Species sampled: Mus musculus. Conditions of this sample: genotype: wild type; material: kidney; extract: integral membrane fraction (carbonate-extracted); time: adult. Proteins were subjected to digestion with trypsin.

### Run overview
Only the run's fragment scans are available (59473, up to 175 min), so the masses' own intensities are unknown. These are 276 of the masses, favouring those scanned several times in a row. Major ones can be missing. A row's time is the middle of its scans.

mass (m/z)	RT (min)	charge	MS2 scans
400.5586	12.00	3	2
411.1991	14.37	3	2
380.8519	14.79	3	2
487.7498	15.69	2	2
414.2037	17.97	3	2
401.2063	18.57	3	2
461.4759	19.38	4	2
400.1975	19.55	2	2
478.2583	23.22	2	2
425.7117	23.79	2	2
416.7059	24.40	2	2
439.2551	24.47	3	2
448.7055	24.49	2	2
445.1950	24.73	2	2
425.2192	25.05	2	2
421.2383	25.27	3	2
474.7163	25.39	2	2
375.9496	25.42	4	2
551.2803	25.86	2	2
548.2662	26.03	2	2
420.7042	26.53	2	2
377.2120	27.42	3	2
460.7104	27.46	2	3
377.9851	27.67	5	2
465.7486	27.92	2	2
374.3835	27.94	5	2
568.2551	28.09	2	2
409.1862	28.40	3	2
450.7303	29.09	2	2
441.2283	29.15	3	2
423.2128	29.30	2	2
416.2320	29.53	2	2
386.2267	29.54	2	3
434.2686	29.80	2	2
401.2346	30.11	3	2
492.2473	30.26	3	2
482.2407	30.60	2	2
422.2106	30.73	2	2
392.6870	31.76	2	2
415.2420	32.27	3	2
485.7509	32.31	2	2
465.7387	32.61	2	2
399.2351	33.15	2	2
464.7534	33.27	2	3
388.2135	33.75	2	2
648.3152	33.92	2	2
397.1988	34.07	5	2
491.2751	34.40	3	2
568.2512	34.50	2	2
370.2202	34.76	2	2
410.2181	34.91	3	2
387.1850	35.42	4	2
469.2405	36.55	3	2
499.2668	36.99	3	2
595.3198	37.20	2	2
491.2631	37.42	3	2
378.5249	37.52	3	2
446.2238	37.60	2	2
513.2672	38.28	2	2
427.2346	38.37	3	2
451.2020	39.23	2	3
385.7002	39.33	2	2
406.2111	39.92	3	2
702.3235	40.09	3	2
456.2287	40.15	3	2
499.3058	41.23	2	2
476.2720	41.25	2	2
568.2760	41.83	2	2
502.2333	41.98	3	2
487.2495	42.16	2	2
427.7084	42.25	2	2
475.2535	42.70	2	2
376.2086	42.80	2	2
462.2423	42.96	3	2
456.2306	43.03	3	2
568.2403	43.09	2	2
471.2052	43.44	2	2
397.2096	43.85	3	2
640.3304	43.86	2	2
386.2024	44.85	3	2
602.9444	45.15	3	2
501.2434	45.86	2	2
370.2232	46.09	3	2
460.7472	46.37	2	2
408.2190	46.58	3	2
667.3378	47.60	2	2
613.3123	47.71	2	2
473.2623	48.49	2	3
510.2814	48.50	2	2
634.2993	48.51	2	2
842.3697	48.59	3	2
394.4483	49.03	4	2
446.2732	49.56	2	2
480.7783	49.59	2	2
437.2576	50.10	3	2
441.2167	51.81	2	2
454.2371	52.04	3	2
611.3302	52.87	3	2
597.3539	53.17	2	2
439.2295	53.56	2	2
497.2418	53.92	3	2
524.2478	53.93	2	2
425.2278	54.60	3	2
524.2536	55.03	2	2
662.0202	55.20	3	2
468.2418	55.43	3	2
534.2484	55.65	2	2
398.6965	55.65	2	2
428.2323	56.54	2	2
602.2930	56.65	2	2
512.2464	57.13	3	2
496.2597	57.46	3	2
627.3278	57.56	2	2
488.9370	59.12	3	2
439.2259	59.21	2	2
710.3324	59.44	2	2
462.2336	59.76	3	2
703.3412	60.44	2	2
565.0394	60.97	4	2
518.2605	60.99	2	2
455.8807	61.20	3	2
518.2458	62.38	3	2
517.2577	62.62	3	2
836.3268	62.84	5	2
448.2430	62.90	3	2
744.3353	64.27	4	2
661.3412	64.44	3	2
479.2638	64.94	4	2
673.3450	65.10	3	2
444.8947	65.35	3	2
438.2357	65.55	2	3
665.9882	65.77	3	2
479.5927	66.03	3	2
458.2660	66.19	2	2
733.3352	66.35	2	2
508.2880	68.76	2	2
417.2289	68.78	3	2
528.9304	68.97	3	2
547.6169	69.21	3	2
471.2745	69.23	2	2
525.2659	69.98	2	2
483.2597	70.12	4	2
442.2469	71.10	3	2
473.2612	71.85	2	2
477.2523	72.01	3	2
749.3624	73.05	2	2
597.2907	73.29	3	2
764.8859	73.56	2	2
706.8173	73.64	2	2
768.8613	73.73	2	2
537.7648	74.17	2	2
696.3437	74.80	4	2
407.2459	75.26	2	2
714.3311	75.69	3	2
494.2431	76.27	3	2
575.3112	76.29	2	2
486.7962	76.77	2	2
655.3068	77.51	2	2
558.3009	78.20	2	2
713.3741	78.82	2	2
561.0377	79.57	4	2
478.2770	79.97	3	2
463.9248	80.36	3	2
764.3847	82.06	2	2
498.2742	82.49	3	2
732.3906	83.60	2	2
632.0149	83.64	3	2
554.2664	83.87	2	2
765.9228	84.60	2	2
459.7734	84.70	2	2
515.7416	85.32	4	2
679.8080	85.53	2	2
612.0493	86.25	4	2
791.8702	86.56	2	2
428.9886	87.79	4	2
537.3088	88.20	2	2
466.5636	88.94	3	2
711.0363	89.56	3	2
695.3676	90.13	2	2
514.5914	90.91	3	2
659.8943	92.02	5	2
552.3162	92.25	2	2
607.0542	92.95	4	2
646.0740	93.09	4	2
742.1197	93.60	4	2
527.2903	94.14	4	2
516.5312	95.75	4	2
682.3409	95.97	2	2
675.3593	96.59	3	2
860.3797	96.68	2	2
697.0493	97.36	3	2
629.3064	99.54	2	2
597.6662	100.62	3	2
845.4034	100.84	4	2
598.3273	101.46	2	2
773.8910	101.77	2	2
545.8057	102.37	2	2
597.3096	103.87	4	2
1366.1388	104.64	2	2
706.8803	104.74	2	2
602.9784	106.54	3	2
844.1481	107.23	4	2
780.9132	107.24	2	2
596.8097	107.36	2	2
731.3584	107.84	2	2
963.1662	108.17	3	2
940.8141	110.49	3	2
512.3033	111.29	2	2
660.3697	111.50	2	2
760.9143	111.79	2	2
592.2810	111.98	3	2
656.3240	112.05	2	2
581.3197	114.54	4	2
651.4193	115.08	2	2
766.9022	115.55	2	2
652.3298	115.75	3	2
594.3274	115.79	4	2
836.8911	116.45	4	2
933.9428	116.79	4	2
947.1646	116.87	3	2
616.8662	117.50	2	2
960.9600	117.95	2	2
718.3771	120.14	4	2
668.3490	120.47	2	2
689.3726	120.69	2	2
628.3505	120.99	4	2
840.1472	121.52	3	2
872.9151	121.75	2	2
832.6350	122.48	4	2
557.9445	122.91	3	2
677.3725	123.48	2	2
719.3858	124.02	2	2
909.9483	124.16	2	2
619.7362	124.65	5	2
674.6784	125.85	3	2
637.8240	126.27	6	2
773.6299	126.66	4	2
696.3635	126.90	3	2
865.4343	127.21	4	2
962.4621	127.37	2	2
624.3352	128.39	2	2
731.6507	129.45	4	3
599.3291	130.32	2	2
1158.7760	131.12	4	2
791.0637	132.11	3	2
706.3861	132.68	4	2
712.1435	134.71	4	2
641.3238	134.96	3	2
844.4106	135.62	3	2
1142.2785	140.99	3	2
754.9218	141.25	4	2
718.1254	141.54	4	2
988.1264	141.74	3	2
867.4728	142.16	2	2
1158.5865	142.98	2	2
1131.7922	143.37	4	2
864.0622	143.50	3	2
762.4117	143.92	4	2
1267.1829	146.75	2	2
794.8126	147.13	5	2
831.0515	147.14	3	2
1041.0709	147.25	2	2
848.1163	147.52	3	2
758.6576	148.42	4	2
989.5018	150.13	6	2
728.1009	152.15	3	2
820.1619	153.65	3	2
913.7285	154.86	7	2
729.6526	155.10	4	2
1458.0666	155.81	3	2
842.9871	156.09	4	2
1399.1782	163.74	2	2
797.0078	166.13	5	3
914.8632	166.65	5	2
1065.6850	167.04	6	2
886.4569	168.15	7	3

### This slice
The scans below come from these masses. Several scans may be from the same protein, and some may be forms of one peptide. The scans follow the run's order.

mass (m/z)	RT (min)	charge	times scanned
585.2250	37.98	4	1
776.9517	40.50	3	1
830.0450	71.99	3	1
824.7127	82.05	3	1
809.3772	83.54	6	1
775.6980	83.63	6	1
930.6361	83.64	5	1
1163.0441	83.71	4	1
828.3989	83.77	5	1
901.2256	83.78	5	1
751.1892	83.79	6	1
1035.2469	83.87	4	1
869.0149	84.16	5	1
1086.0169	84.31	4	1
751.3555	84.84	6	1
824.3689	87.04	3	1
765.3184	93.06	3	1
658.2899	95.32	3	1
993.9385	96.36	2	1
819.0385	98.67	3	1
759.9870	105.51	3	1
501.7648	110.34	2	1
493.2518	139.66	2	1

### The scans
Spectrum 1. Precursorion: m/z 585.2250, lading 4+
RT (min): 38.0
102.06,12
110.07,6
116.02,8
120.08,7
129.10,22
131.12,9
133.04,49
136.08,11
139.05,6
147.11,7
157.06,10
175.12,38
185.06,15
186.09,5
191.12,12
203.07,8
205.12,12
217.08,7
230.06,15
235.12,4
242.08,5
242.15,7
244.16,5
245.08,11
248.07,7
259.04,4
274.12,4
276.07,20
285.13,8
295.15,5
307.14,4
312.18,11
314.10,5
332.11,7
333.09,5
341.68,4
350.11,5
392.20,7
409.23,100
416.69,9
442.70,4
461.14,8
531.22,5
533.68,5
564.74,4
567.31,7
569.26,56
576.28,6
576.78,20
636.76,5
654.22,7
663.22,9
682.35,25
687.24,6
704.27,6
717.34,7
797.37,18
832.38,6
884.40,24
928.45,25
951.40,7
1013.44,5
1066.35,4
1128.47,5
Labelled peaks: 102.06 -> Imm-E, 110.07 -> Imm-H, 133.04 -> a1, 175.12 -> y1, 185.06 -> internal SD-H2O, 186.09 -> internal GQ, 203.07 -> internal SD, 205.12 -> y3 2+, 217.08 -> internal ES, 235.12 -> internal PH, 245.08 -> internal DE, 248.07 -> a2, 274.12 -> internal LC[Carbamidomethyl], 276.07 -> b2, 285.13 -> y4 2+, 295.15 -> y2-NH3, 312.18 -> y2, 314.10 -> internal SDE-H2O, 332.11 -> internal SDE, 333.09 -> b3, 341.68 -> y5 2+, 392.20 -> y3-NH3, 409.23 -> y3, 442.70 -> y7 2+, 461.14 -> b4, 533.68 -> b9 2+, 564.74 -> y9 2+, 569.26 -> y4, 636.76 -> y11 2+, 654.22 -> b12-H2O 2+, 663.22 -> b12 2+, 682.35 -> y5, 687.24 -> b6-NH3, 704.27 -> b6, 797.37 -> y6, 884.40 -> y7, 1013.44 -> y8, 1066.35 -> b9, 1128.47 -> y9
Interpretation: C[Carbamidomethyl]DGQKDC[Carbamidomethyl]SDGSDESDLC[Carbamidomethyl]PHR
Confidence: very strong
From: Low-density lipoprotein receptor-related protein 2 (Lrp2, A2ARV4)

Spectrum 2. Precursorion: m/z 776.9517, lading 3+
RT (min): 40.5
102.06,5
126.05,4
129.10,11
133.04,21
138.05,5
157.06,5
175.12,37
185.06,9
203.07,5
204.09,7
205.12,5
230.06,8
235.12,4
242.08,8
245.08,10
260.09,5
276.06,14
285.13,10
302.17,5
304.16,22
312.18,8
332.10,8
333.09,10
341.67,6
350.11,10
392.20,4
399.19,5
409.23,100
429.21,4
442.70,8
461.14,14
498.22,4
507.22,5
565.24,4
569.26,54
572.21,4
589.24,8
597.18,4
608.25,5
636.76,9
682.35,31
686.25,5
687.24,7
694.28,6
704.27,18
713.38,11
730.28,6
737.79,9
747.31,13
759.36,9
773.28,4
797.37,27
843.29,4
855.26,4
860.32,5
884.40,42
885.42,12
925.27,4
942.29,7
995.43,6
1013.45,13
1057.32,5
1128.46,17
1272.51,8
Against scan 1, this peptide measures about 9.04 Da lighter. Recurring here: that scan's y5, y5 2+, y6, y7, y7 2+, y8, y9 and y11 2+. Moved by the same mass: scan 1's b9 to 1057.32.
Labelled peaks: 102.06 -> Imm-E, 133.04 -> a1, 175.12 -> y1, 185.06 -> internal SD-H2O, 203.07 -> internal SD, 205.12 -> y3 2+, 235.12 -> internal PH, 242.08 -> internal SDG-H2O, 245.08 -> internal DE, 260.09 -> internal SDG, 276.06 -> b2, 285.13 -> y4 2+, 312.18 -> y2, 332.10 -> internal SDE, 333.09 -> b3, 341.67 -> y5 2+, 392.20 -> y3-NH3, 399.19 -> y6 2+, 409.23 -> y3, 429.21 -> internal DGQK, 442.70 -> y7 2+, 461.14 -> b4, 498.22 -> y8-H2O 2+, 507.22 -> y8 2+, 569.26 -> y4, 572.21 -> b5-NH3, 589.24 -> b5, 608.25 -> y10 2+, 636.76 -> y11 2+, 682.35 -> y5, 686.25 -> b6-H2O, 687.24 -> b6-NH3, 694.28 -> y12 2+, 704.27 -> b6, 737.79 -> y13 2+, 797.37 -> y6, 855.26 -> b7, 884.40 -> y7, 925.27 -> b8-NH3, 942.29 -> b8, 995.43 -> y8-H2O, 1013.45 -> y8, 1057.32 -> b9, 1128.46 -> y9, 1272.51 -> y11
Interpretation: C[Carbamidomethyl]DGQKDC[Trioxidation]SDGSDESDLC[Carbamidomethyl]PHR
Confidence: strong
From: Low-density lipoprotein receptor-related protein 2 (Lrp2, A2ARV4)

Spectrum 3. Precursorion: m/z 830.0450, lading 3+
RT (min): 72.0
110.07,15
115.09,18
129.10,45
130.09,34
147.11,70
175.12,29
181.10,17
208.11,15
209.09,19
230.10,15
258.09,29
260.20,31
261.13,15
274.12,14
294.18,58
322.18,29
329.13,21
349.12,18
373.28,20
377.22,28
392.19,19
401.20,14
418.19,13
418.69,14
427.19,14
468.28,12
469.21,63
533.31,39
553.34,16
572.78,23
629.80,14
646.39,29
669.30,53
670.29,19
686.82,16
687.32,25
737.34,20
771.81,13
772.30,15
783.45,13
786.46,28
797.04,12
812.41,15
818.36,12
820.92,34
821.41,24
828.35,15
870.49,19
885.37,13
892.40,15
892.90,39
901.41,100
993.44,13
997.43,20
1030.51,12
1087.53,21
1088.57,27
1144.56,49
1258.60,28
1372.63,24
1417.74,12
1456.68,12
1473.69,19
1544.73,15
Labelled peaks: 110.07 -> Imm-H, 129.10 -> y1-H2O, 130.09 -> y1-NH3, 147.11 -> y1, 208.11 -> b2-H2O, 209.09 -> b2-NH3, 230.10 -> internal PC[Carbamidomethyl]-CO, 258.09 -> internal PC[Carbamidomethyl], 260.20 -> y2, 261.13 -> internal IM[Oxidation], 274.12 -> internal LC[Carbamidomethyl], 322.18 -> b3-NH3, 329.13 -> internal PC[Carbamidomethyl]A, 349.12 -> internal M[Oxidation]SN, 373.28 -> y3, 469.21 -> b4-NH3, 533.31 -> y4, 572.78 -> y10 2+, 629.80 -> y11 2+, 646.39 -> y5, 669.30 -> b6-H2O, 670.29 -> b6-NH3, 686.82 -> y12 2+, 687.32 -> b6, 737.34 -> y13 2+, 783.45 -> y6, 870.49 -> y7, 892.40 -> y16-H2O 2+, 892.90 -> y16-NH3 2+, 901.41 -> y16 2+, 993.44 -> y18-NH3 2+, 997.43 -> b9-H2O, 1030.51 -> y8, 1087.53 -> y9, 1144.56 -> y10, 1258.60 -> y11, 1372.63 -> y12, 1456.68 -> y13-NH3, 1473.69 -> y13, 1544.73 -> y14
Interpretation: QPIM[Oxidation]SNPC[Carbamidomethyl]ATNNGGC[Carbamidomethyl]SHLC[Carbamidomethyl]LIK
Confidence: very strong
From: Low-density lipoprotein receptor-related protein 2 (Lrp2, A2ARV4)

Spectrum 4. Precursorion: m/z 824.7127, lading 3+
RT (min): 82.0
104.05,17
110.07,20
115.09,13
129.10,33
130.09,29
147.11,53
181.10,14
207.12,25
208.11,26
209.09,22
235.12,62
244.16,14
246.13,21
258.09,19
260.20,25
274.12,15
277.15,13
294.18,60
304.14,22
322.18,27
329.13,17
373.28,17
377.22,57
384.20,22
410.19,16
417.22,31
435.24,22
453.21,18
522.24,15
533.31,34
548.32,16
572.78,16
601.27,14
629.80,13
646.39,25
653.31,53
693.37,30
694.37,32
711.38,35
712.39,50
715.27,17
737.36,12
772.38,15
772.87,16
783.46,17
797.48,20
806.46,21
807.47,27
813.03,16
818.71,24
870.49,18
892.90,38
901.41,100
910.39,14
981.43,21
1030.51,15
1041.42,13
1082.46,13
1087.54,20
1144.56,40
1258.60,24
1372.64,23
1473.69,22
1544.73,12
Against scan 3, the neutral mass is about 16.00 Da lighter. Recurring here: that scan's y10, y10 2+, y11, y11 2+, y12, y13, y14 and y16 2+.
Labelled peaks: 104.05 -> Imm-M, 110.07 -> Imm-H, 129.10 -> y1-H2O, 130.09 -> y1-NH3, 147.11 -> y1, 208.11 -> b2-H2O, 209.09 -> b2-NH3, 246.13 -> internal LC[Carbamidomethyl]-CO, 258.09 -> internal PC[Carbamidomethyl], 260.20 -> y2, 274.12 -> internal LC[Carbamidomethyl], 329.13 -> internal PC[Carbamidomethyl]A, 373.28 -> y3, 453.21 -> b4-NH3, 533.31 -> y4, 572.78 -> y10 2+, 629.80 -> y11 2+, 646.39 -> y5, 653.31 -> b6-H2O, 737.36 -> y13 2+, 772.87 -> y14 2+, 783.46 -> y6, 818.71 -> p-H2O 3+, 870.49 -> y7, 892.90 -> y16-NH3 2+, 901.41 -> y16 2+, 910.39 -> b8-H2O, 981.43 -> b9-H2O, 1030.51 -> y8, 1041.42 -> b19-H2O 2+, 1082.46 -> b10-H2O, 1087.54 -> y9, 1144.56 -> y10, 1258.60 -> y11, 1372.64 -> y12, 1473.69 -> y13, 1544.73 -> y14
Interpretation: QPIMSNPC[Carbamidomethyl]ATNNGGC[Carbamidomethyl]SHLC[Carbamidomethyl]LIK
Confidence: very strong
From: Low-density lipoprotein receptor-related protein 2 (Lrp2, A2ARV4)

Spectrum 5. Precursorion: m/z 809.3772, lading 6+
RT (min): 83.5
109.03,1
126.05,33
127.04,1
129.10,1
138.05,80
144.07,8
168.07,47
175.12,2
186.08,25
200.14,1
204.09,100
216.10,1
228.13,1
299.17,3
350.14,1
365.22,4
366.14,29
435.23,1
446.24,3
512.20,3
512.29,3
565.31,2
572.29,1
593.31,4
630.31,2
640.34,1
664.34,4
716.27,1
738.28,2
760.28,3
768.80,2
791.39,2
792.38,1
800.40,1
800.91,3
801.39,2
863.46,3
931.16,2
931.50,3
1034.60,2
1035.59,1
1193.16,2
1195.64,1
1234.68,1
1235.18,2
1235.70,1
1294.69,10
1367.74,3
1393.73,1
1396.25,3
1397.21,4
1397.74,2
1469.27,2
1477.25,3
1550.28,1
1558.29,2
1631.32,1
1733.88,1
Labelled peaks: 138.05 -> ox HexNAc fragment, 144.07 -> ox HexNAc fragment, 168.07 -> ox HexNAc-2H2O, 175.12 -> y1, 186.08 -> ox HexNAc-H2O, 204.09 -> ox HexNAc, 216.10 -> internal NT, 366.14 -> ox HexHexNAc, 435.23 -> y3, 512.20 -> ox HexHexNAcFuc, 572.29 -> y4, 640.34 -> y10-NH3 2+, 863.46 -> Y1 3+, 931.16 -> Y2 3+, 1034.60 -> y8, 1193.16 -> Y0 2+, 1294.69 -> Y1 2+, 1367.74 -> Y1+Fuc 2+, 1393.73 -> y11, 1396.25 -> Y2 2+, 1469.27 -> Y2+Fuc 2+, 1477.25 -> Y3 2+, 1558.29 -> Y4 2+
Interpretation: VVLVNTTHKPFDIHVLHPYR, glycosylated (about 2466 Da of glycan, composition uncertain)
Confidence: strong
From: Low-density lipoprotein receptor-related protein 2 (Lrp2, A2ARV4)

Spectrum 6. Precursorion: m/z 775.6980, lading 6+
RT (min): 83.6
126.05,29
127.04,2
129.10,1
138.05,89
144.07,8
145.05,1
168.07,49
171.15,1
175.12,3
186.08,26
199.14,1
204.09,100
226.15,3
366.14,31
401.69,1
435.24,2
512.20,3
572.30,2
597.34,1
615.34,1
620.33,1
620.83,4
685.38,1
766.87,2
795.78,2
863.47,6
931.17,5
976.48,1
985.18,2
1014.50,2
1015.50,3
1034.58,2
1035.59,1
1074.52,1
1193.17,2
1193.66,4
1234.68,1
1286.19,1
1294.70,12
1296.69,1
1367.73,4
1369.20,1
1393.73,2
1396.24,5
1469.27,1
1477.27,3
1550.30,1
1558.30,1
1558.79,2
Labelled peaks: 138.05 -> ox HexNAc fragment, 144.07 -> ox HexNAc fragment, 168.07 -> ox HexNAc-2H2O, 171.15 -> a2, 175.12 -> y1, 186.08 -> ox HexNAc-H2O, 199.14 -> b2, 204.09 -> ox HexNAc, 226.15 -> internal KP, 366.14 -> ox HexHexNAc, 435.24 -> y3, 512.20 -> ox HexHexNAcFuc, 572.30 -> y4, 685.38 -> y5, 795.78 -> Y0 3+, 863.47 -> Y1 3+, 931.17 -> Y2 3+, 985.18 -> Y3 3+, 1034.58 -> y8, 1193.17 -> Y0 2+, 1193.66 -> Y0 2+ 13C, 1294.70 -> Y1 2+, 1296.69 -> y10, 1367.73 -> Y1+Fuc 2+, 1393.73 -> y11, 1396.24 -> Y2 2+, 1469.27 -> Y2+Fuc 2+, 1477.27 -> Y3 2+, 1558.30 -> Y4 2+, 1558.79 -> Y4 2+ 13C
Interpretation: VVLVNTTHKPFDIHVLHPYR, glycosylated (about 2264 Da of glycan, composition uncertain)
Confidence: strong
From: Low-density lipoprotein receptor-related protein 2 (Lrp2, A2ARV4)

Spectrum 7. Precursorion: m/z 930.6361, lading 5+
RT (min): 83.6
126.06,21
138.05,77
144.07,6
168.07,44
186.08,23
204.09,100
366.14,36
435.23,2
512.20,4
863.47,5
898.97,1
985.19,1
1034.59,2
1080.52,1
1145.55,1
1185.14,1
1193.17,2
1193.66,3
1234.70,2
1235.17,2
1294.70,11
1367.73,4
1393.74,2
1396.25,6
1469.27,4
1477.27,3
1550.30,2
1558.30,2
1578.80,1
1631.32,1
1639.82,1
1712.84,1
Labelled peaks: none made
Interpretation: unknown

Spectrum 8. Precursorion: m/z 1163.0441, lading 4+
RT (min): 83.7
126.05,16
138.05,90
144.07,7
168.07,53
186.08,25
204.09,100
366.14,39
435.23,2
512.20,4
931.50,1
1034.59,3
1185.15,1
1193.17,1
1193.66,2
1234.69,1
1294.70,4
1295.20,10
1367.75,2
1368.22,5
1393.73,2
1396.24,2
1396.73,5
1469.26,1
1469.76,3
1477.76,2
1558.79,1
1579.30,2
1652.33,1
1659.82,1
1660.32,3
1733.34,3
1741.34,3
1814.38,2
Labelled peaks: none made
Interpretation: unassigned

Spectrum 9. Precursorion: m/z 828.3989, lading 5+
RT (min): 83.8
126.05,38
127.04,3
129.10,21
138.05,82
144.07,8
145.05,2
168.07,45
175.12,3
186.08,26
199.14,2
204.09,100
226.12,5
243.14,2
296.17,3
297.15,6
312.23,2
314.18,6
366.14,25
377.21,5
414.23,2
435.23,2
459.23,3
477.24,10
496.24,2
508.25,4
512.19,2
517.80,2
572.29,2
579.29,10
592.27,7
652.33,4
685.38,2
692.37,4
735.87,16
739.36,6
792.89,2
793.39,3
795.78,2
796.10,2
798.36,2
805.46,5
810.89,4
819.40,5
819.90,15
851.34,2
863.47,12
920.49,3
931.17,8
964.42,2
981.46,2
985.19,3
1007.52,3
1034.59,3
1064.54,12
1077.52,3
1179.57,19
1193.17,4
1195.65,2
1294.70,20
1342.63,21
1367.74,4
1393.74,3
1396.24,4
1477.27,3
Labelled peaks: 138.05 -> ox HexNAc fragment, 144.07 -> ox HexNAc fragment, 168.07 -> ox HexNAc-2H2O, 175.12 -> y1, 186.08 -> ox HexNAc-H2O, 199.14 -> b2, 204.09 -> ox HexNAc, 312.23 -> b3, 366.14 -> ox HexHexNAc, 435.23 -> y3, 512.19 -> ox HexHexNAcFuc, 517.80 -> y8 2+, 572.29 -> y4, 685.38 -> y5, 795.78 -> Y0 3+, 863.47 -> Y1 3+, 931.17 -> Y2 3+, 985.19 -> Y3 3+, 1034.59 -> y8, 1193.17 -> Y0 2+, 1294.70 -> Y1 2+, 1367.74 -> Y1+Fuc 2+, 1393.74 -> y11, 1396.24 -> Y2 2+, 1477.27 -> Y3 2+
Interpretation: VVLVNTTHKPFDIHVLHPYR, glycosylated (about 1753 Da of glycan, composition uncertain)
Confidence: strong
From: Low-density lipoprotein receptor-related protein 2 (Lrp2, A2ARV4)

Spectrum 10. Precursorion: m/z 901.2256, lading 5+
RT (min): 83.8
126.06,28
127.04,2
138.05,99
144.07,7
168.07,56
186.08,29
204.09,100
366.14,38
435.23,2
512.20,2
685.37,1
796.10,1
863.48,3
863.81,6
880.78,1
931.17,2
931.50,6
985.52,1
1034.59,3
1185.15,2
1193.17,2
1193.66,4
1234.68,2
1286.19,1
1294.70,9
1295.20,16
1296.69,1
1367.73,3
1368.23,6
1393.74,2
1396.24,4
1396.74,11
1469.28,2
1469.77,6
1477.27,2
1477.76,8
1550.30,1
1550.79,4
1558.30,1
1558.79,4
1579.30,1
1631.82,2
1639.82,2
Labelled peaks: 138.05 -> ox HexNAc fragment, 144.07 -> ox HexNAc fragment, 168.07 -> ox HexNAc-2H2O, 186.08 -> ox HexNAc-H2O, 204.09 -> ox HexNAc, 366.14 -> ox HexHexNAc, 435.23 -> y3, 685.37 -> y5, 863.48 -> Y1 3+, 863.81 -> Y1 3+ 13C, 931.17 -> Y2 3+, 1034.59 -> y8, 1193.17 -> Y0 2+, 1294.70 -> Y1 2+, 1295.20 -> Y1 2+ 13C, 1296.69 -> y10, 1393.74 -> y11, 1396.24 -> Y2 2+, 1396.74 -> Y2 2+ 13C, 1477.27 -> Y3 2+, 1477.76 -> Y3 2+ 13C, 1558.30 -> Y4 2+, 1558.79 -> Y4 2+ 13C
Interpretation: VVLVNTTHKPFDIHVLHPYR with an N-glycan of about 2117 Da, composition not settled
Confidence: strong
From: Low-density lipoprotein receptor-related protein 2 (Lrp2, A2ARV4)

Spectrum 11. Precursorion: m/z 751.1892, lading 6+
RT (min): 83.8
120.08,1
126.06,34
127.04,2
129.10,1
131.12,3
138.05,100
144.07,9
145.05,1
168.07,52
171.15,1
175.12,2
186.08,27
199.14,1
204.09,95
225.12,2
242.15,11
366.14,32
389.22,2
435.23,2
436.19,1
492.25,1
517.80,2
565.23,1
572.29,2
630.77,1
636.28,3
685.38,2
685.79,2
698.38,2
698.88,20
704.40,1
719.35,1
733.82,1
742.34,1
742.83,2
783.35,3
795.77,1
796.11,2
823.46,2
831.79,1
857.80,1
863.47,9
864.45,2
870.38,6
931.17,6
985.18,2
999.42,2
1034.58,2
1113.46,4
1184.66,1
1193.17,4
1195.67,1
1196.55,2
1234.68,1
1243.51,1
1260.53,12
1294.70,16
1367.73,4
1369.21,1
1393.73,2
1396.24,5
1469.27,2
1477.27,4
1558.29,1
Labelled peaks: 120.08 -> Imm-F, 138.05 -> ox HexNAc fragment, 144.07 -> ox HexNAc fragment, 168.07 -> ox HexNAc-2H2O, 171.15 -> a2, 175.12 -> y1, 186.08 -> ox HexNAc-H2O, 199.14 -> b2, 204.09 -> ox HexNAc, 366.14 -> ox HexHexNAc, 435.23 -> y3, 517.80 -> y8 2+, 572.29 -> y4, 685.38 -> y5, 795.77 -> Y0 3+, 796.11 -> Y0 3+ 13C, 863.47 -> Y1 3+, 931.17 -> Y2 3+, 985.18 -> Y3 3+, 1034.58 -> y8, 1193.17 -> Y0 2+, 1294.70 -> Y1 2+, 1393.73 -> y11, 1396.24 -> Y2 2+, 1477.27 -> Y3 2+, 1558.29 -> Y4 2+
Interpretation: VVLVNTTHKPFDIHVLHPYR with an N-glycan of about 2117 Da, composition not settled
Confidence: strong
From: Low-density lipoprotein receptor-related protein 2 (Lrp2, A2ARV4)

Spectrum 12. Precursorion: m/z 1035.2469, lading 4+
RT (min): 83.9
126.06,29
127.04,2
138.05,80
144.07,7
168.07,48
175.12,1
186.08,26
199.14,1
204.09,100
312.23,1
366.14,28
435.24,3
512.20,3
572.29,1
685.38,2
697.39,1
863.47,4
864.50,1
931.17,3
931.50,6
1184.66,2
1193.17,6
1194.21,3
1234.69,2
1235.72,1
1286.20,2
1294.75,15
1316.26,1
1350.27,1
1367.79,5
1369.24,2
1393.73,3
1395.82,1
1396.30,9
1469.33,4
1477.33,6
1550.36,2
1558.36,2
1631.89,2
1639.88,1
Labelled peaks: 138.05 -> ox HexNAc fragment, 144.07 -> ox HexNAc fragment, 168.07 -> ox HexNAc-2H2O, 175.12 -> y1, 186.08 -> ox HexNAc-H2O, 199.14 -> b2, 204.09 -> ox HexNAc, 312.23 -> b3, 366.14 -> ox HexHexNAc, 435.24 -> y3, 512.20 -> ox HexHexNAcFuc, 572.29 -> y4, 685.38 -> y5, 863.47 -> Y1 3+, 864.50 -> b8, 931.17 -> Y2 3+, 1193.17 -> Y0 2+, 1393.73 -> y11
Interpretation: VVLVNTTHKPFDIHVLHPYR plus an N-glycan near 1753 Da; its composition is open
Confidence: strong
From: Low-density lipoprotein receptor-related protein 2 (Lrp2, A2ARV4)

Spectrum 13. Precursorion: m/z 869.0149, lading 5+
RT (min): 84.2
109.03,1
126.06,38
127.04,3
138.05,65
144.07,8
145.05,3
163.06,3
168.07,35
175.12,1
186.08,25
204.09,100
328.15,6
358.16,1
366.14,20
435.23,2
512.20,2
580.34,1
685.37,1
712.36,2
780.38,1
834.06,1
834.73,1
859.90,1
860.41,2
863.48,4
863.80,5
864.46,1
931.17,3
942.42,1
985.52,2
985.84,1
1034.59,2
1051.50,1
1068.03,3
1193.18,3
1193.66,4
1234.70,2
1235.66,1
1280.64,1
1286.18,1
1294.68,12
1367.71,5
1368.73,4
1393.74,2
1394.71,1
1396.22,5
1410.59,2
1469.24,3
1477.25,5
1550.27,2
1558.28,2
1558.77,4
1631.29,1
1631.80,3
Labelled peaks: 138.05 -> ox HexNAc fragment, 144.07 -> ox HexNAc fragment, 168.07 -> ox HexNAc-2H2O, 175.12 -> y1, 186.08 -> ox HexNAc-H2O, 204.09 -> ox HexNAc, 366.14 -> ox HexHexNAc, 435.23 -> y3, 512.20 -> ox HexHexNAcFuc, 685.37 -> y5, 863.48 -> Y1 3+, 931.17 -> Y2 3+, 1034.59 -> y8, 1193.18 -> Y0 2+, 1393.74 -> y11, 1558.28 -> Y4 2+, 1558.77 -> Y4 2+ 13C
Interpretation: VVLVNTTHKPFDIHVLHPYR carrying about 1956 Da of N-glycan of unsettled composition
Confidence: strong
From: Low-density lipoprotein receptor-related protein 2 (Lrp2, A2ARV4)

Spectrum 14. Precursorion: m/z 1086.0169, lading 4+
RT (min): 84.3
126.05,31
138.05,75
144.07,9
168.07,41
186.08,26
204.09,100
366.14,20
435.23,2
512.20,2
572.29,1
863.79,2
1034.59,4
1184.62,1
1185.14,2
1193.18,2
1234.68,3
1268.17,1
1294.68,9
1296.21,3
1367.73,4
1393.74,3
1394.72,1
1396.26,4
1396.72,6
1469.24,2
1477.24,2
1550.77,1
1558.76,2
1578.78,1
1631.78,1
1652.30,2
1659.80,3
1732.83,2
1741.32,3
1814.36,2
Labelled peaks: 138.05 -> ox HexNAc fragment, 144.07 -> ox HexNAc fragment, 168.07 -> ox HexNAc-2H2O, 186.08 -> ox HexNAc-H2O, 204.09 -> ox HexNAc, 366.14 -> ox HexHexNAc, 435.23 -> y3, 512.20 -> ox HexHexNAcFuc, 572.29 -> y4, 1034.59 -> y8, 1193.18 -> Y0 2+, 1294.68 -> Y1 2+, 1367.73 -> Y1+Fuc 2+, 1393.74 -> y11, 1396.26 -> Y2 2+, 1477.24 -> Y3 2+
Interpretation: VVLVNTTHKPFDIHVLHPYR with an N-glycan of about 1956 Da, composition not settled
Confidence: strong
From: Low-density lipoprotein receptor-related protein 2 (Lrp2, A2ARV4)

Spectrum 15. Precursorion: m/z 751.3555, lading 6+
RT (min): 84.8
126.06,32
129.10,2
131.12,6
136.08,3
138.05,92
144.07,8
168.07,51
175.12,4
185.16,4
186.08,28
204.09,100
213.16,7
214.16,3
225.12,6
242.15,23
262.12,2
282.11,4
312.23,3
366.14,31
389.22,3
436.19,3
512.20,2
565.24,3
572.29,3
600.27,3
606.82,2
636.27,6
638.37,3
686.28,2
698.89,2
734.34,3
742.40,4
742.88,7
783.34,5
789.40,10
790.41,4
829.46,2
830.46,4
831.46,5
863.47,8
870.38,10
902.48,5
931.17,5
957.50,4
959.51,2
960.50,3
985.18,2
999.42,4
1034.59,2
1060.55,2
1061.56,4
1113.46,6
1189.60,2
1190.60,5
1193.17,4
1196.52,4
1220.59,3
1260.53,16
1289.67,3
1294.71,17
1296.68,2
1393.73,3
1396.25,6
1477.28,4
Labelled peaks: 136.08 -> Imm-Y, 138.05 -> ox HexNAc fragment, 144.07 -> ox HexNAc fragment, 168.07 -> ox HexNAc-2H2O, 175.12 -> y1, 185.16 -> internal VL-CO, 186.08 -> ox HexNAc-H2O, 204.09 -> ox HexNAc, 213.16 -> internal VL, 312.23 -> b3, 366.14 -> ox HexHexNAc, 512.20 -> ox HexHexNAcFuc, 572.29 -> y4, 863.47 -> Y1 3+, 931.17 -> Y2 3+, 985.18 -> Y3 3+, 1034.59 -> y8, 1193.17 -> Y0 2+, 1294.71 -> Y1 2+, 1296.68 -> y10, 1393.73 -> y11, 1396.25 -> Y2 2+, 1477.28 -> Y3 2+
Interpretation: VVLVNTTHKPFDIHVLHPYR plus an N-glycan near 2118 Da; its composition is open
Confidence: strong
From: Low-density lipoprotein receptor-related protein 2 (Lrp2, A2ARV4)

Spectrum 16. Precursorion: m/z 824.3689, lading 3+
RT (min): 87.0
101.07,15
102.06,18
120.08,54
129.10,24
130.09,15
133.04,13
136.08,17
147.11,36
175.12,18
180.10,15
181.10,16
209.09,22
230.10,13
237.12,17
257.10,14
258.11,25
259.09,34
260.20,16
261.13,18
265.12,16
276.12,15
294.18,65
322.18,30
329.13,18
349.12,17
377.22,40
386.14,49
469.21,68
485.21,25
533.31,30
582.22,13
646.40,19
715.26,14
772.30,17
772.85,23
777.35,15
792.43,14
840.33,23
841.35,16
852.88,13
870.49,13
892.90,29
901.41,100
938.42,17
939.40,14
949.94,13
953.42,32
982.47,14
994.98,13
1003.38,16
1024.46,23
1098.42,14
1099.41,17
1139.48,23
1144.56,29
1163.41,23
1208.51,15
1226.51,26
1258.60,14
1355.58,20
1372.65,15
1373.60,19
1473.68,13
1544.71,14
Against scan 3, this peptide measures about 17.03 Da lighter. The peaks in common include that scan's y5, y7, y10, y11, y12, y13, y14 and y16 2+.
Labelled peaks: 101.07 -> Imm-Q, 129.10 -> y1-H2O, 130.09 -> y1-NH3, 133.04 -> Imm-C(cam), 147.11 -> y1, 181.10 -> a2, 209.09 -> b2, 260.20 -> y2, 294.18 -> a3, 322.18 -> b3, 329.13 -> internal PC[Carbamidomethyl]A, 349.12 -> internal M[Oxidation]SN, 469.21 -> b4, 533.31 -> y4, 646.40 -> y5, 852.88 -> y15 2+, 870.49 -> y7, 892.90 -> y16-NH3 2+, 901.41 -> y16 2+, 1144.56 -> y10, 1258.60 -> y11, 1372.65 -> y12, 1473.68 -> y13, 1544.71 -> y14
Interpretation: [Gln->pyro-Glu]-QPIM[Oxidation]SNPC[Carbamidomethyl]ATNNGGC[Carbamidomethyl]SHLC[Carbamidomethyl]LIK
Confidence: very strong
From: Low-density lipoprotein receptor-related protein 2 (Lrp2, A2ARV4)

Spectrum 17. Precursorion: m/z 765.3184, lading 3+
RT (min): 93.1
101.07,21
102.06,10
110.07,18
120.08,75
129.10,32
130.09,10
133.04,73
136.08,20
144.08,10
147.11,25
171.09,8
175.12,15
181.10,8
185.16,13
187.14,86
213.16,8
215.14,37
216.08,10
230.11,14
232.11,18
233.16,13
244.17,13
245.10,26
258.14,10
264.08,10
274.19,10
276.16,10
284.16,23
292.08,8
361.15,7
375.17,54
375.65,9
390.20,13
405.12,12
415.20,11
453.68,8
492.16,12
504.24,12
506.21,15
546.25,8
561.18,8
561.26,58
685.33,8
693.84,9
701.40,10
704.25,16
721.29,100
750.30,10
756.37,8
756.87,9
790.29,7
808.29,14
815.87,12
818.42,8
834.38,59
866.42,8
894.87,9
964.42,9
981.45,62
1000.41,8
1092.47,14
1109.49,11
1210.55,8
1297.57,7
Labelled peaks: 101.07 -> Imm-Q, 102.06 -> Imm-E, 120.08 -> Imm-F, 129.10 -> y1-H2O, 130.09 -> y1-NH3, 133.04 -> Imm-C(cam), 147.11 -> y1, 187.14 -> a2, 215.14 -> b2, 230.11 -> internal TQ, 245.10 -> internal PM[Oxidation], 258.14 -> y2-H2O, 264.08 -> internal C[Carbamidomethyl]M-CO, 276.16 -> y2, 292.08 -> internal C[Carbamidomethyl]M, 361.15 -> y6 2+, 375.17 -> b3, 390.20 -> y3, 405.12 -> internal PM[Oxidation]C[Carbamidomethyl], 492.16 -> internal PM[Oxidation]C[Carbamidomethyl]S, 504.24 -> y4, 506.21 -> b4, 546.25 -> y9-H2O 2+, 561.26 -> y5, 721.29 -> y6, 750.30 -> b6, 834.38 -> y7, 894.87 -> y15 2+, 964.42 -> y8-NH3, 981.45 -> y8, 1092.47 -> y9-NH3, 1109.49 -> y9, 1210.55 -> y10
Interpretation: TLC[Carbamidomethyl]MPM[Oxidation]C[Carbamidomethyl]SSTQFLC[Carbamidomethyl]GNNEK
Confidence: very strong
From: Low-density lipoprotein receptor-related protein 2 (Lrp2, A2ARV4)

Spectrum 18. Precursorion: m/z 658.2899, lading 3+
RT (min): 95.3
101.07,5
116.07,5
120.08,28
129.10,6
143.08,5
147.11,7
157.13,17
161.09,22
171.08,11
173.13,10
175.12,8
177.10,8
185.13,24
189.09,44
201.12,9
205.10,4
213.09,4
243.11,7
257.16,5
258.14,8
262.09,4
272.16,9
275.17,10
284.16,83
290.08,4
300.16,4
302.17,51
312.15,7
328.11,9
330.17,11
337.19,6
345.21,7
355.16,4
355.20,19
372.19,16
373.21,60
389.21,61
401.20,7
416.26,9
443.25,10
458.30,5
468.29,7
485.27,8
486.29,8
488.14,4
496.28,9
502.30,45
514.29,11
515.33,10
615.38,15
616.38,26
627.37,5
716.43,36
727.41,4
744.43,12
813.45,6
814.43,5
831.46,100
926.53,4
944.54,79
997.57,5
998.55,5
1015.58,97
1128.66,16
Labelled peaks: 101.07 -> Imm-Q, 120.08 -> Imm-F, 175.12 -> y1, 177.10 -> a2, 205.10 -> b2, 416.26 -> y3, 515.33 -> y4, 616.38 -> y5, 727.41 -> y6-NH3, 744.43 -> y6
Interpretation: GFTC[Carbamidomethyl]EC[Carbamidomethyl]PDDFQTVQLR
Confidence: strong
From: Low-density lipoprotein receptor-related protein 2 (Lrp2, A2ARV4)

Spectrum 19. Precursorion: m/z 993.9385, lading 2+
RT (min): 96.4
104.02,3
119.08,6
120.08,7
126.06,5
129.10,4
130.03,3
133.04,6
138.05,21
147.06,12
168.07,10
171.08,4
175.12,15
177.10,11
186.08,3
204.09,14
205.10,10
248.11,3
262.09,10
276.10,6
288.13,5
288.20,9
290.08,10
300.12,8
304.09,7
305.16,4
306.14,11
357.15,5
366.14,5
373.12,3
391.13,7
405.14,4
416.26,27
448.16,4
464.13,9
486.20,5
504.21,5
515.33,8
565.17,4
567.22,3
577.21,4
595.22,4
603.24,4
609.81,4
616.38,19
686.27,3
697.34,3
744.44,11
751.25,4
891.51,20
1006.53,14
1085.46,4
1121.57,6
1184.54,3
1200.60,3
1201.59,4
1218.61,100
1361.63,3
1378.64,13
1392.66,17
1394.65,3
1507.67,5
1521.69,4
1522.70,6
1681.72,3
Relative to scan 18, the neutral mass is about 14.01 Da heavier. Shared peaks include that scan's b2, y1, y3, y4, y5 and y6.
Labelled peaks: 120.08 -> Imm-F, 133.04 -> Imm-C(cam), 175.12 -> y1, 177.10 -> a2, 205.10 -> b2, 248.11 -> internal TC[Propionamide]-CO, 262.09 -> internal EC[Carbamidomethyl]-CO, 276.10 -> internal TC[Propionamide], 288.13 -> b3-H2O, 288.20 -> y2, 290.08 -> internal EC[Carbamidomethyl], 304.09 -> internal C[Propionamide]E, 306.14 -> b3, 373.12 -> internal C[Carbamidomethyl]PD, 405.14 -> internal TC[Propionamide]E, 416.26 -> y3, 464.13 -> internal C[Propionamide]EC[Carbamidomethyl], 515.33 -> y4, 565.17 -> internal TC[Propionamide]EC[Carbamidomethyl], 603.24 -> internal PDDFQ, 609.81 -> y10 2+, 616.38 -> y5, 744.44 -> y6, 751.25 -> b6-H2O, 891.51 -> y7, 1006.53 -> y8, 1121.57 -> y9, 1200.60 -> y10-H2O, 1201.59 -> y10-NH3, 1218.61 -> y10, 1361.63 -> y11-NH3, 1378.64 -> y11, 1507.67 -> y12, 1681.72 -> y13
Interpretation: GFTC[Propionamide]EC[Carbamidomethyl]PDDFQTVQLR
Confidence: strong
From: Low-density lipoprotein receptor-related protein 2 (Lrp2, A2ARV4)

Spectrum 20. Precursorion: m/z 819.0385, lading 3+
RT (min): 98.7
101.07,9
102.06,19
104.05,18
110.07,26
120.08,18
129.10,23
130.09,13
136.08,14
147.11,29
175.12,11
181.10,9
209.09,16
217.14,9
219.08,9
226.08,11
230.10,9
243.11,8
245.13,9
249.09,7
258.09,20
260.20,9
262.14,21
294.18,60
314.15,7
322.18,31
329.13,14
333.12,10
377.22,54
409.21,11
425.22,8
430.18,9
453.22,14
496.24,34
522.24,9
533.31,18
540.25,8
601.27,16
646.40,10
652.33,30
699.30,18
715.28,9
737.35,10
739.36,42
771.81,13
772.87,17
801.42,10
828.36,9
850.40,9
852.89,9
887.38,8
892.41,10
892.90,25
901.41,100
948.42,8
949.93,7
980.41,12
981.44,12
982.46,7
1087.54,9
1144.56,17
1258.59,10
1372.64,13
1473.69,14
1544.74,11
Relative to scan 16, the neutral mass is about 15.99 Da lighter. The peaks in common include scan 16's y5, y10, y11, y12, y13, y14, y15 2+ and y16 2+. Shifted by that mass: scan 16's b4 to 453.22.
Labelled peaks: 101.07 -> Imm-Q, 104.05 -> Imm-M, 110.07 -> Imm-H, 129.10 -> y1-H2O, 130.09 -> y1-NH3, 147.11 -> y1, 181.10 -> a2, 209.09 -> b2, 217.14 -> internal IM-CO, 219.08 -> internal MS, 230.10 -> internal PC[Carbamidomethyl]-CO, 245.13 -> internal IM, 258.09 -> internal PC[Carbamidomethyl], 260.20 -> y2, 294.18 -> a3, 322.18 -> b3, 329.13 -> internal PC[Carbamidomethyl]A, 333.12 -> internal MSN, 425.22 -> a4, 430.18 -> internal MSNP, 453.22 -> b4, 522.24 -> b5-H2O, 533.31 -> y4, 540.25 -> b5, 646.40 -> y5, 737.35 -> y13 2+, 772.87 -> y14 2+, 852.89 -> y15 2+, 892.41 -> y16-H2O 2+, 892.90 -> y16-NH3 2+, 901.41 -> y16 2+, 949.93 -> y17-NH3 2+, 1087.54 -> y9, 1144.56 -> y10, 1258.59 -> y11, 1372.64 -> y12, 1473.69 -> y13, 1544.74 -> y14
Interpretation: [Gln->pyro-Glu]-QPIMSNPC[Carbamidomethyl]ATNNGGC[Carbamidomethyl]SHLC[Carbamidomethyl]LIK
Confidence: very strong
From: Low-density lipoprotein receptor-related protein 2 (Lrp2, A2ARV4)

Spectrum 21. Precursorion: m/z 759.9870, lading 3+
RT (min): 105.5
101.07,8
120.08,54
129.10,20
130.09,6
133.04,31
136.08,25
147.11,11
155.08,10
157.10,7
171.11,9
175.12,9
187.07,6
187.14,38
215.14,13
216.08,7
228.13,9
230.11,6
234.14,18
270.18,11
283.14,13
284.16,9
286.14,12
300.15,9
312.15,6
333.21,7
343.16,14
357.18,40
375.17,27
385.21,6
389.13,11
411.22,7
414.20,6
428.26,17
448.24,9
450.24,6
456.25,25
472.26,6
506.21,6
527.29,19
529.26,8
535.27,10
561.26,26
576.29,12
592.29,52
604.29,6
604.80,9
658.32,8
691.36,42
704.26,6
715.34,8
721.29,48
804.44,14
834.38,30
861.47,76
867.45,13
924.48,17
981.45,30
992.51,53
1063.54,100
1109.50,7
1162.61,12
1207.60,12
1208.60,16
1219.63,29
Compared with scan 17, this peptide measures about 15.99 Da lighter. Shared peaks include scan 17's b3, b4, y1, y5, y6, y7, y8 and y9.
Labelled peaks: 101.07 -> Imm-Q, 120.08 -> Imm-F, 129.10 -> y1-H2O, 130.09 -> y1-NH3, 133.04 -> Imm-C(cam), 147.11 -> y1, 187.14 -> a2, 215.14 -> b2, 375.17 -> b3, 389.13 -> internal C[Carbamidomethyl]MP, 506.21 -> b4, 561.26 -> y5, 704.26 -> y6-NH3, 721.29 -> y6, 834.38 -> y7, 981.45 -> y8, 1109.50 -> y9
Interpretation: TLC[Carbamidomethyl]MPMC[Carbamidomethyl]SSTQFLC[Carbamidomethyl]GNNEK
Confidence: very strong
From: Low-density lipoprotein receptor-related protein 2 (Lrp2, A2ARV4)
Likely co-fragmented peptide: ADIGVAMGIVGSDVSK/2 at m/z 759.90, with 187.07 -> b2, 234.14 -> y2, 300.15 -> b3, 333.21 -> y3, 357.18 -> b4, 448.24 -> y4, 456.25 -> b5, 535.27 -> y5, 592.29 -> y6, 658.32 -> b7, 691.36 -> y7, 715.34 -> b8, 861.47 -> y9, 992.51 -> y10, 1063.54 -> y11, 1162.61 -> y12, 1219.63 -> y13

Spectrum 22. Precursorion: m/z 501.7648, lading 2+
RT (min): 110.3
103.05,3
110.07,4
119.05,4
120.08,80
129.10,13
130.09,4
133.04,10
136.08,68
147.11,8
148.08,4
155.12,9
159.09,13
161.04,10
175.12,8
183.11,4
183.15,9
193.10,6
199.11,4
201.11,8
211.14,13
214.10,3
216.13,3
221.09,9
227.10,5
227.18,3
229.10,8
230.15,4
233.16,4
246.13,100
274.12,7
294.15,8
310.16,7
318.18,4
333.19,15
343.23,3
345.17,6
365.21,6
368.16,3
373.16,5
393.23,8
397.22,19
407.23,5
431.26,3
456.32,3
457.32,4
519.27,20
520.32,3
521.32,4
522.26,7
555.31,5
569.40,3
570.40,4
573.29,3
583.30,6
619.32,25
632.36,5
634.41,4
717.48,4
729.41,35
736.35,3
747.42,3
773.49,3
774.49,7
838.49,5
Labelled peaks: 129.10 -> y1-H2O, 130.09 -> y1-NH3, 133.04 -> a1, 147.11 -> y1, 159.09 -> Imm-W, 246.13 -> a2, 274.12 -> b2, 333.19 -> y2, 365.21 -> y5 2+, 397.22 -> internal PIW, 519.27 -> y3, 583.30 -> internal PIWW, 632.36 -> y4, 729.41 -> y5
Interpretation: C[Carbamidomethyl]IPIWWK
Confidence: very strong
From: Low-density lipoprotein receptor-related protein 2 (Lrp2, A2ARV4)

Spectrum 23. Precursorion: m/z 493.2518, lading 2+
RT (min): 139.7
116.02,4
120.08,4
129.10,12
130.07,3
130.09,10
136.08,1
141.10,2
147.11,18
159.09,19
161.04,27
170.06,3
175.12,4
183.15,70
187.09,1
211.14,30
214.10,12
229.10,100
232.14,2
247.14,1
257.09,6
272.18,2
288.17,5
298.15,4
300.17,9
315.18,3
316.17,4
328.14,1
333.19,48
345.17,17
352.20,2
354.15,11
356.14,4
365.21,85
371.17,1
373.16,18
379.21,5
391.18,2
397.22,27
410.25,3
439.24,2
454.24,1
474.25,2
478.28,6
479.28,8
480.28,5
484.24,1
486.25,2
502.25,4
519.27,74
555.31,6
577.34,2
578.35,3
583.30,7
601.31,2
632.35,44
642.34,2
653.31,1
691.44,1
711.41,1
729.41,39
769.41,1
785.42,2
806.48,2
Against scan 22, the neutral mass is about 17.03 Da lighter. The peaks in common include scan 22's y1, y2, y3, y4, y5 and y5 2+. Shifted by that mass: scan 22's b2 to 257.09.
Labelled peaks: 116.02 -> a1, 129.10 -> y1-H2O, 130.09 -> y1-NH3, 147.11 -> y1, 159.09 -> Imm-W, 183.15 -> internal IP-CO, 211.14 -> internal IP, 229.10 -> a2, 257.09 -> b2, 272.18 -> internal IW-CO, 300.17 -> internal IW, 315.18 -> y2-H2O, 316.17 -> y2-NH3, 333.19 -> y2, 345.17 -> internal WW-CO, 354.15 -> b3, 365.21 -> y5 2+, 373.16 -> internal WW, 397.22 -> internal PIW, 486.25 -> internal IWW, 502.25 -> y3-NH3, 519.27 -> y3, 583.30 -> internal PIWW, 632.35 -> y4, 653.31 -> b5, 729.41 -> y5
Interpretation: C[Pyro-carbamidomethyl]IPIWWK
Confidence: moderate
From: Low-density lipoprotein receptor-related protein 2 (Lrp2, A2ARV4), if the peptide is right

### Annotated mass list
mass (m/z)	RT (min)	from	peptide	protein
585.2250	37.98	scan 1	C[Carbamidomethyl]DGQKDC[Carbamidomethyl]SDGSDESDLC[Carbamidomethyl]PHR	Lrp2
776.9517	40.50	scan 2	C[Carbamidomethyl]DGQKDC[Trioxidation]SDGSDESDLC[Carbamidomethyl]PHR	Lrp2
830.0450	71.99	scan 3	QPIM[Oxidation]SNPC[Carbamidomethyl]ATNNGGC[Carbamidomethyl]SHLC[Carbamidomethyl]LIK	Lrp2
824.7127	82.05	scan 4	QPIMSNPC[Carbamidomethyl]ATNNGGC[Carbamidomethyl]SHLC[Carbamidomethyl]LIK	Lrp2
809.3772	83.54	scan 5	VVLVNTTHKPFDIHVLHPYR with an N-glycan of about 2466 Da, composition not settled	Lrp2
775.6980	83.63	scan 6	VVLVNTTHKPFDIHVLHPYR plus an N-glycan near 2264 Da; its composition is open	Lrp2
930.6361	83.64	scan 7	unlabelled	-
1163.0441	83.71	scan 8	unlabelled	-
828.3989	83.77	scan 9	VVLVNTTHKPFDIHVLHPYR, glycosylated (about 1753 Da of glycan, composition uncertain)	Lrp2
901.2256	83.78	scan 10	VVLVNTTHKPFDIHVLHPYR with an N-glycan of about 2117 Da, composition not settled	Lrp2
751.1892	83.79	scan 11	VVLVNTTHKPFDIHVLHPYR, glycosylated (about 2117 Da of glycan, composition uncertain)	Lrp2
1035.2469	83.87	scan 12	VVLVNTTHKPFDIHVLHPYR plus an N-glycan near 1753 Da; its composition is open	Lrp2
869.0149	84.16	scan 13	VVLVNTTHKPFDIHVLHPYR carrying about 1956 Da of N-glycan of unsettled composition	Lrp2
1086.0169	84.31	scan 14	VVLVNTTHKPFDIHVLHPYR with an N-glycan of about 1956 Da, composition not settled	Lrp2
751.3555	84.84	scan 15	VVLVNTTHKPFDIHVLHPYR with an N-glycan of about 2118 Da, composition not settled	Lrp2
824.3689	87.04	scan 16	[Gln->pyro-Glu]-QPIM[Oxidation]SNPC[Carbamidomethyl]ATNNGGC[Carbamidomethyl]SHLC[Carbamidomethyl]LIK	Lrp2
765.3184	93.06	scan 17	TLC[Carbamidomethyl]MPM[Oxidation]C[Carbamidomethyl]SSTQFLC[Carbamidomethyl]GNNEK	Lrp2
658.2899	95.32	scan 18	GFTC[Carbamidomethyl]EC[Carbamidomethyl]PDDFQTVQLR	Lrp2
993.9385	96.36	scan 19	GFTC[Propionamide]EC[Carbamidomethyl]PDDFQTVQLR	Lrp2
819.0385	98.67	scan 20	[Gln->pyro-Glu]-QPIMSNPC[Carbamidomethyl]ATNNGGC[Carbamidomethyl]SHLC[Carbamidomethyl]LIK	Lrp2
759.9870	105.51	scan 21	TLC[Carbamidomethyl]MPMC[Carbamidomethyl]SSTQFLC[Carbamidomethyl]GNNEK	Lrp2
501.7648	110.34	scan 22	C[Carbamidomethyl]IPIWWK	Lrp2
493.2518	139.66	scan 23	C[Pyro-carbamidomethyl]IPIWWK (uncertain)	Lrp2, if the peptide is right

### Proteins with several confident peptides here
- Scans 1, 2, 3, 4, 5, 6, 9, 10, 11, 12, 13, 14, 15, 16, 17, 18, 19, 20, 21 and 22: 6 peptides of Low-density lipoprotein receptor-related protein 2 (Lrp2, A2ARV4). These scans cover residues 3444-3485, 3490-3505 and 3508-3553 of its 4660 residues. Scan 23 may belong here too.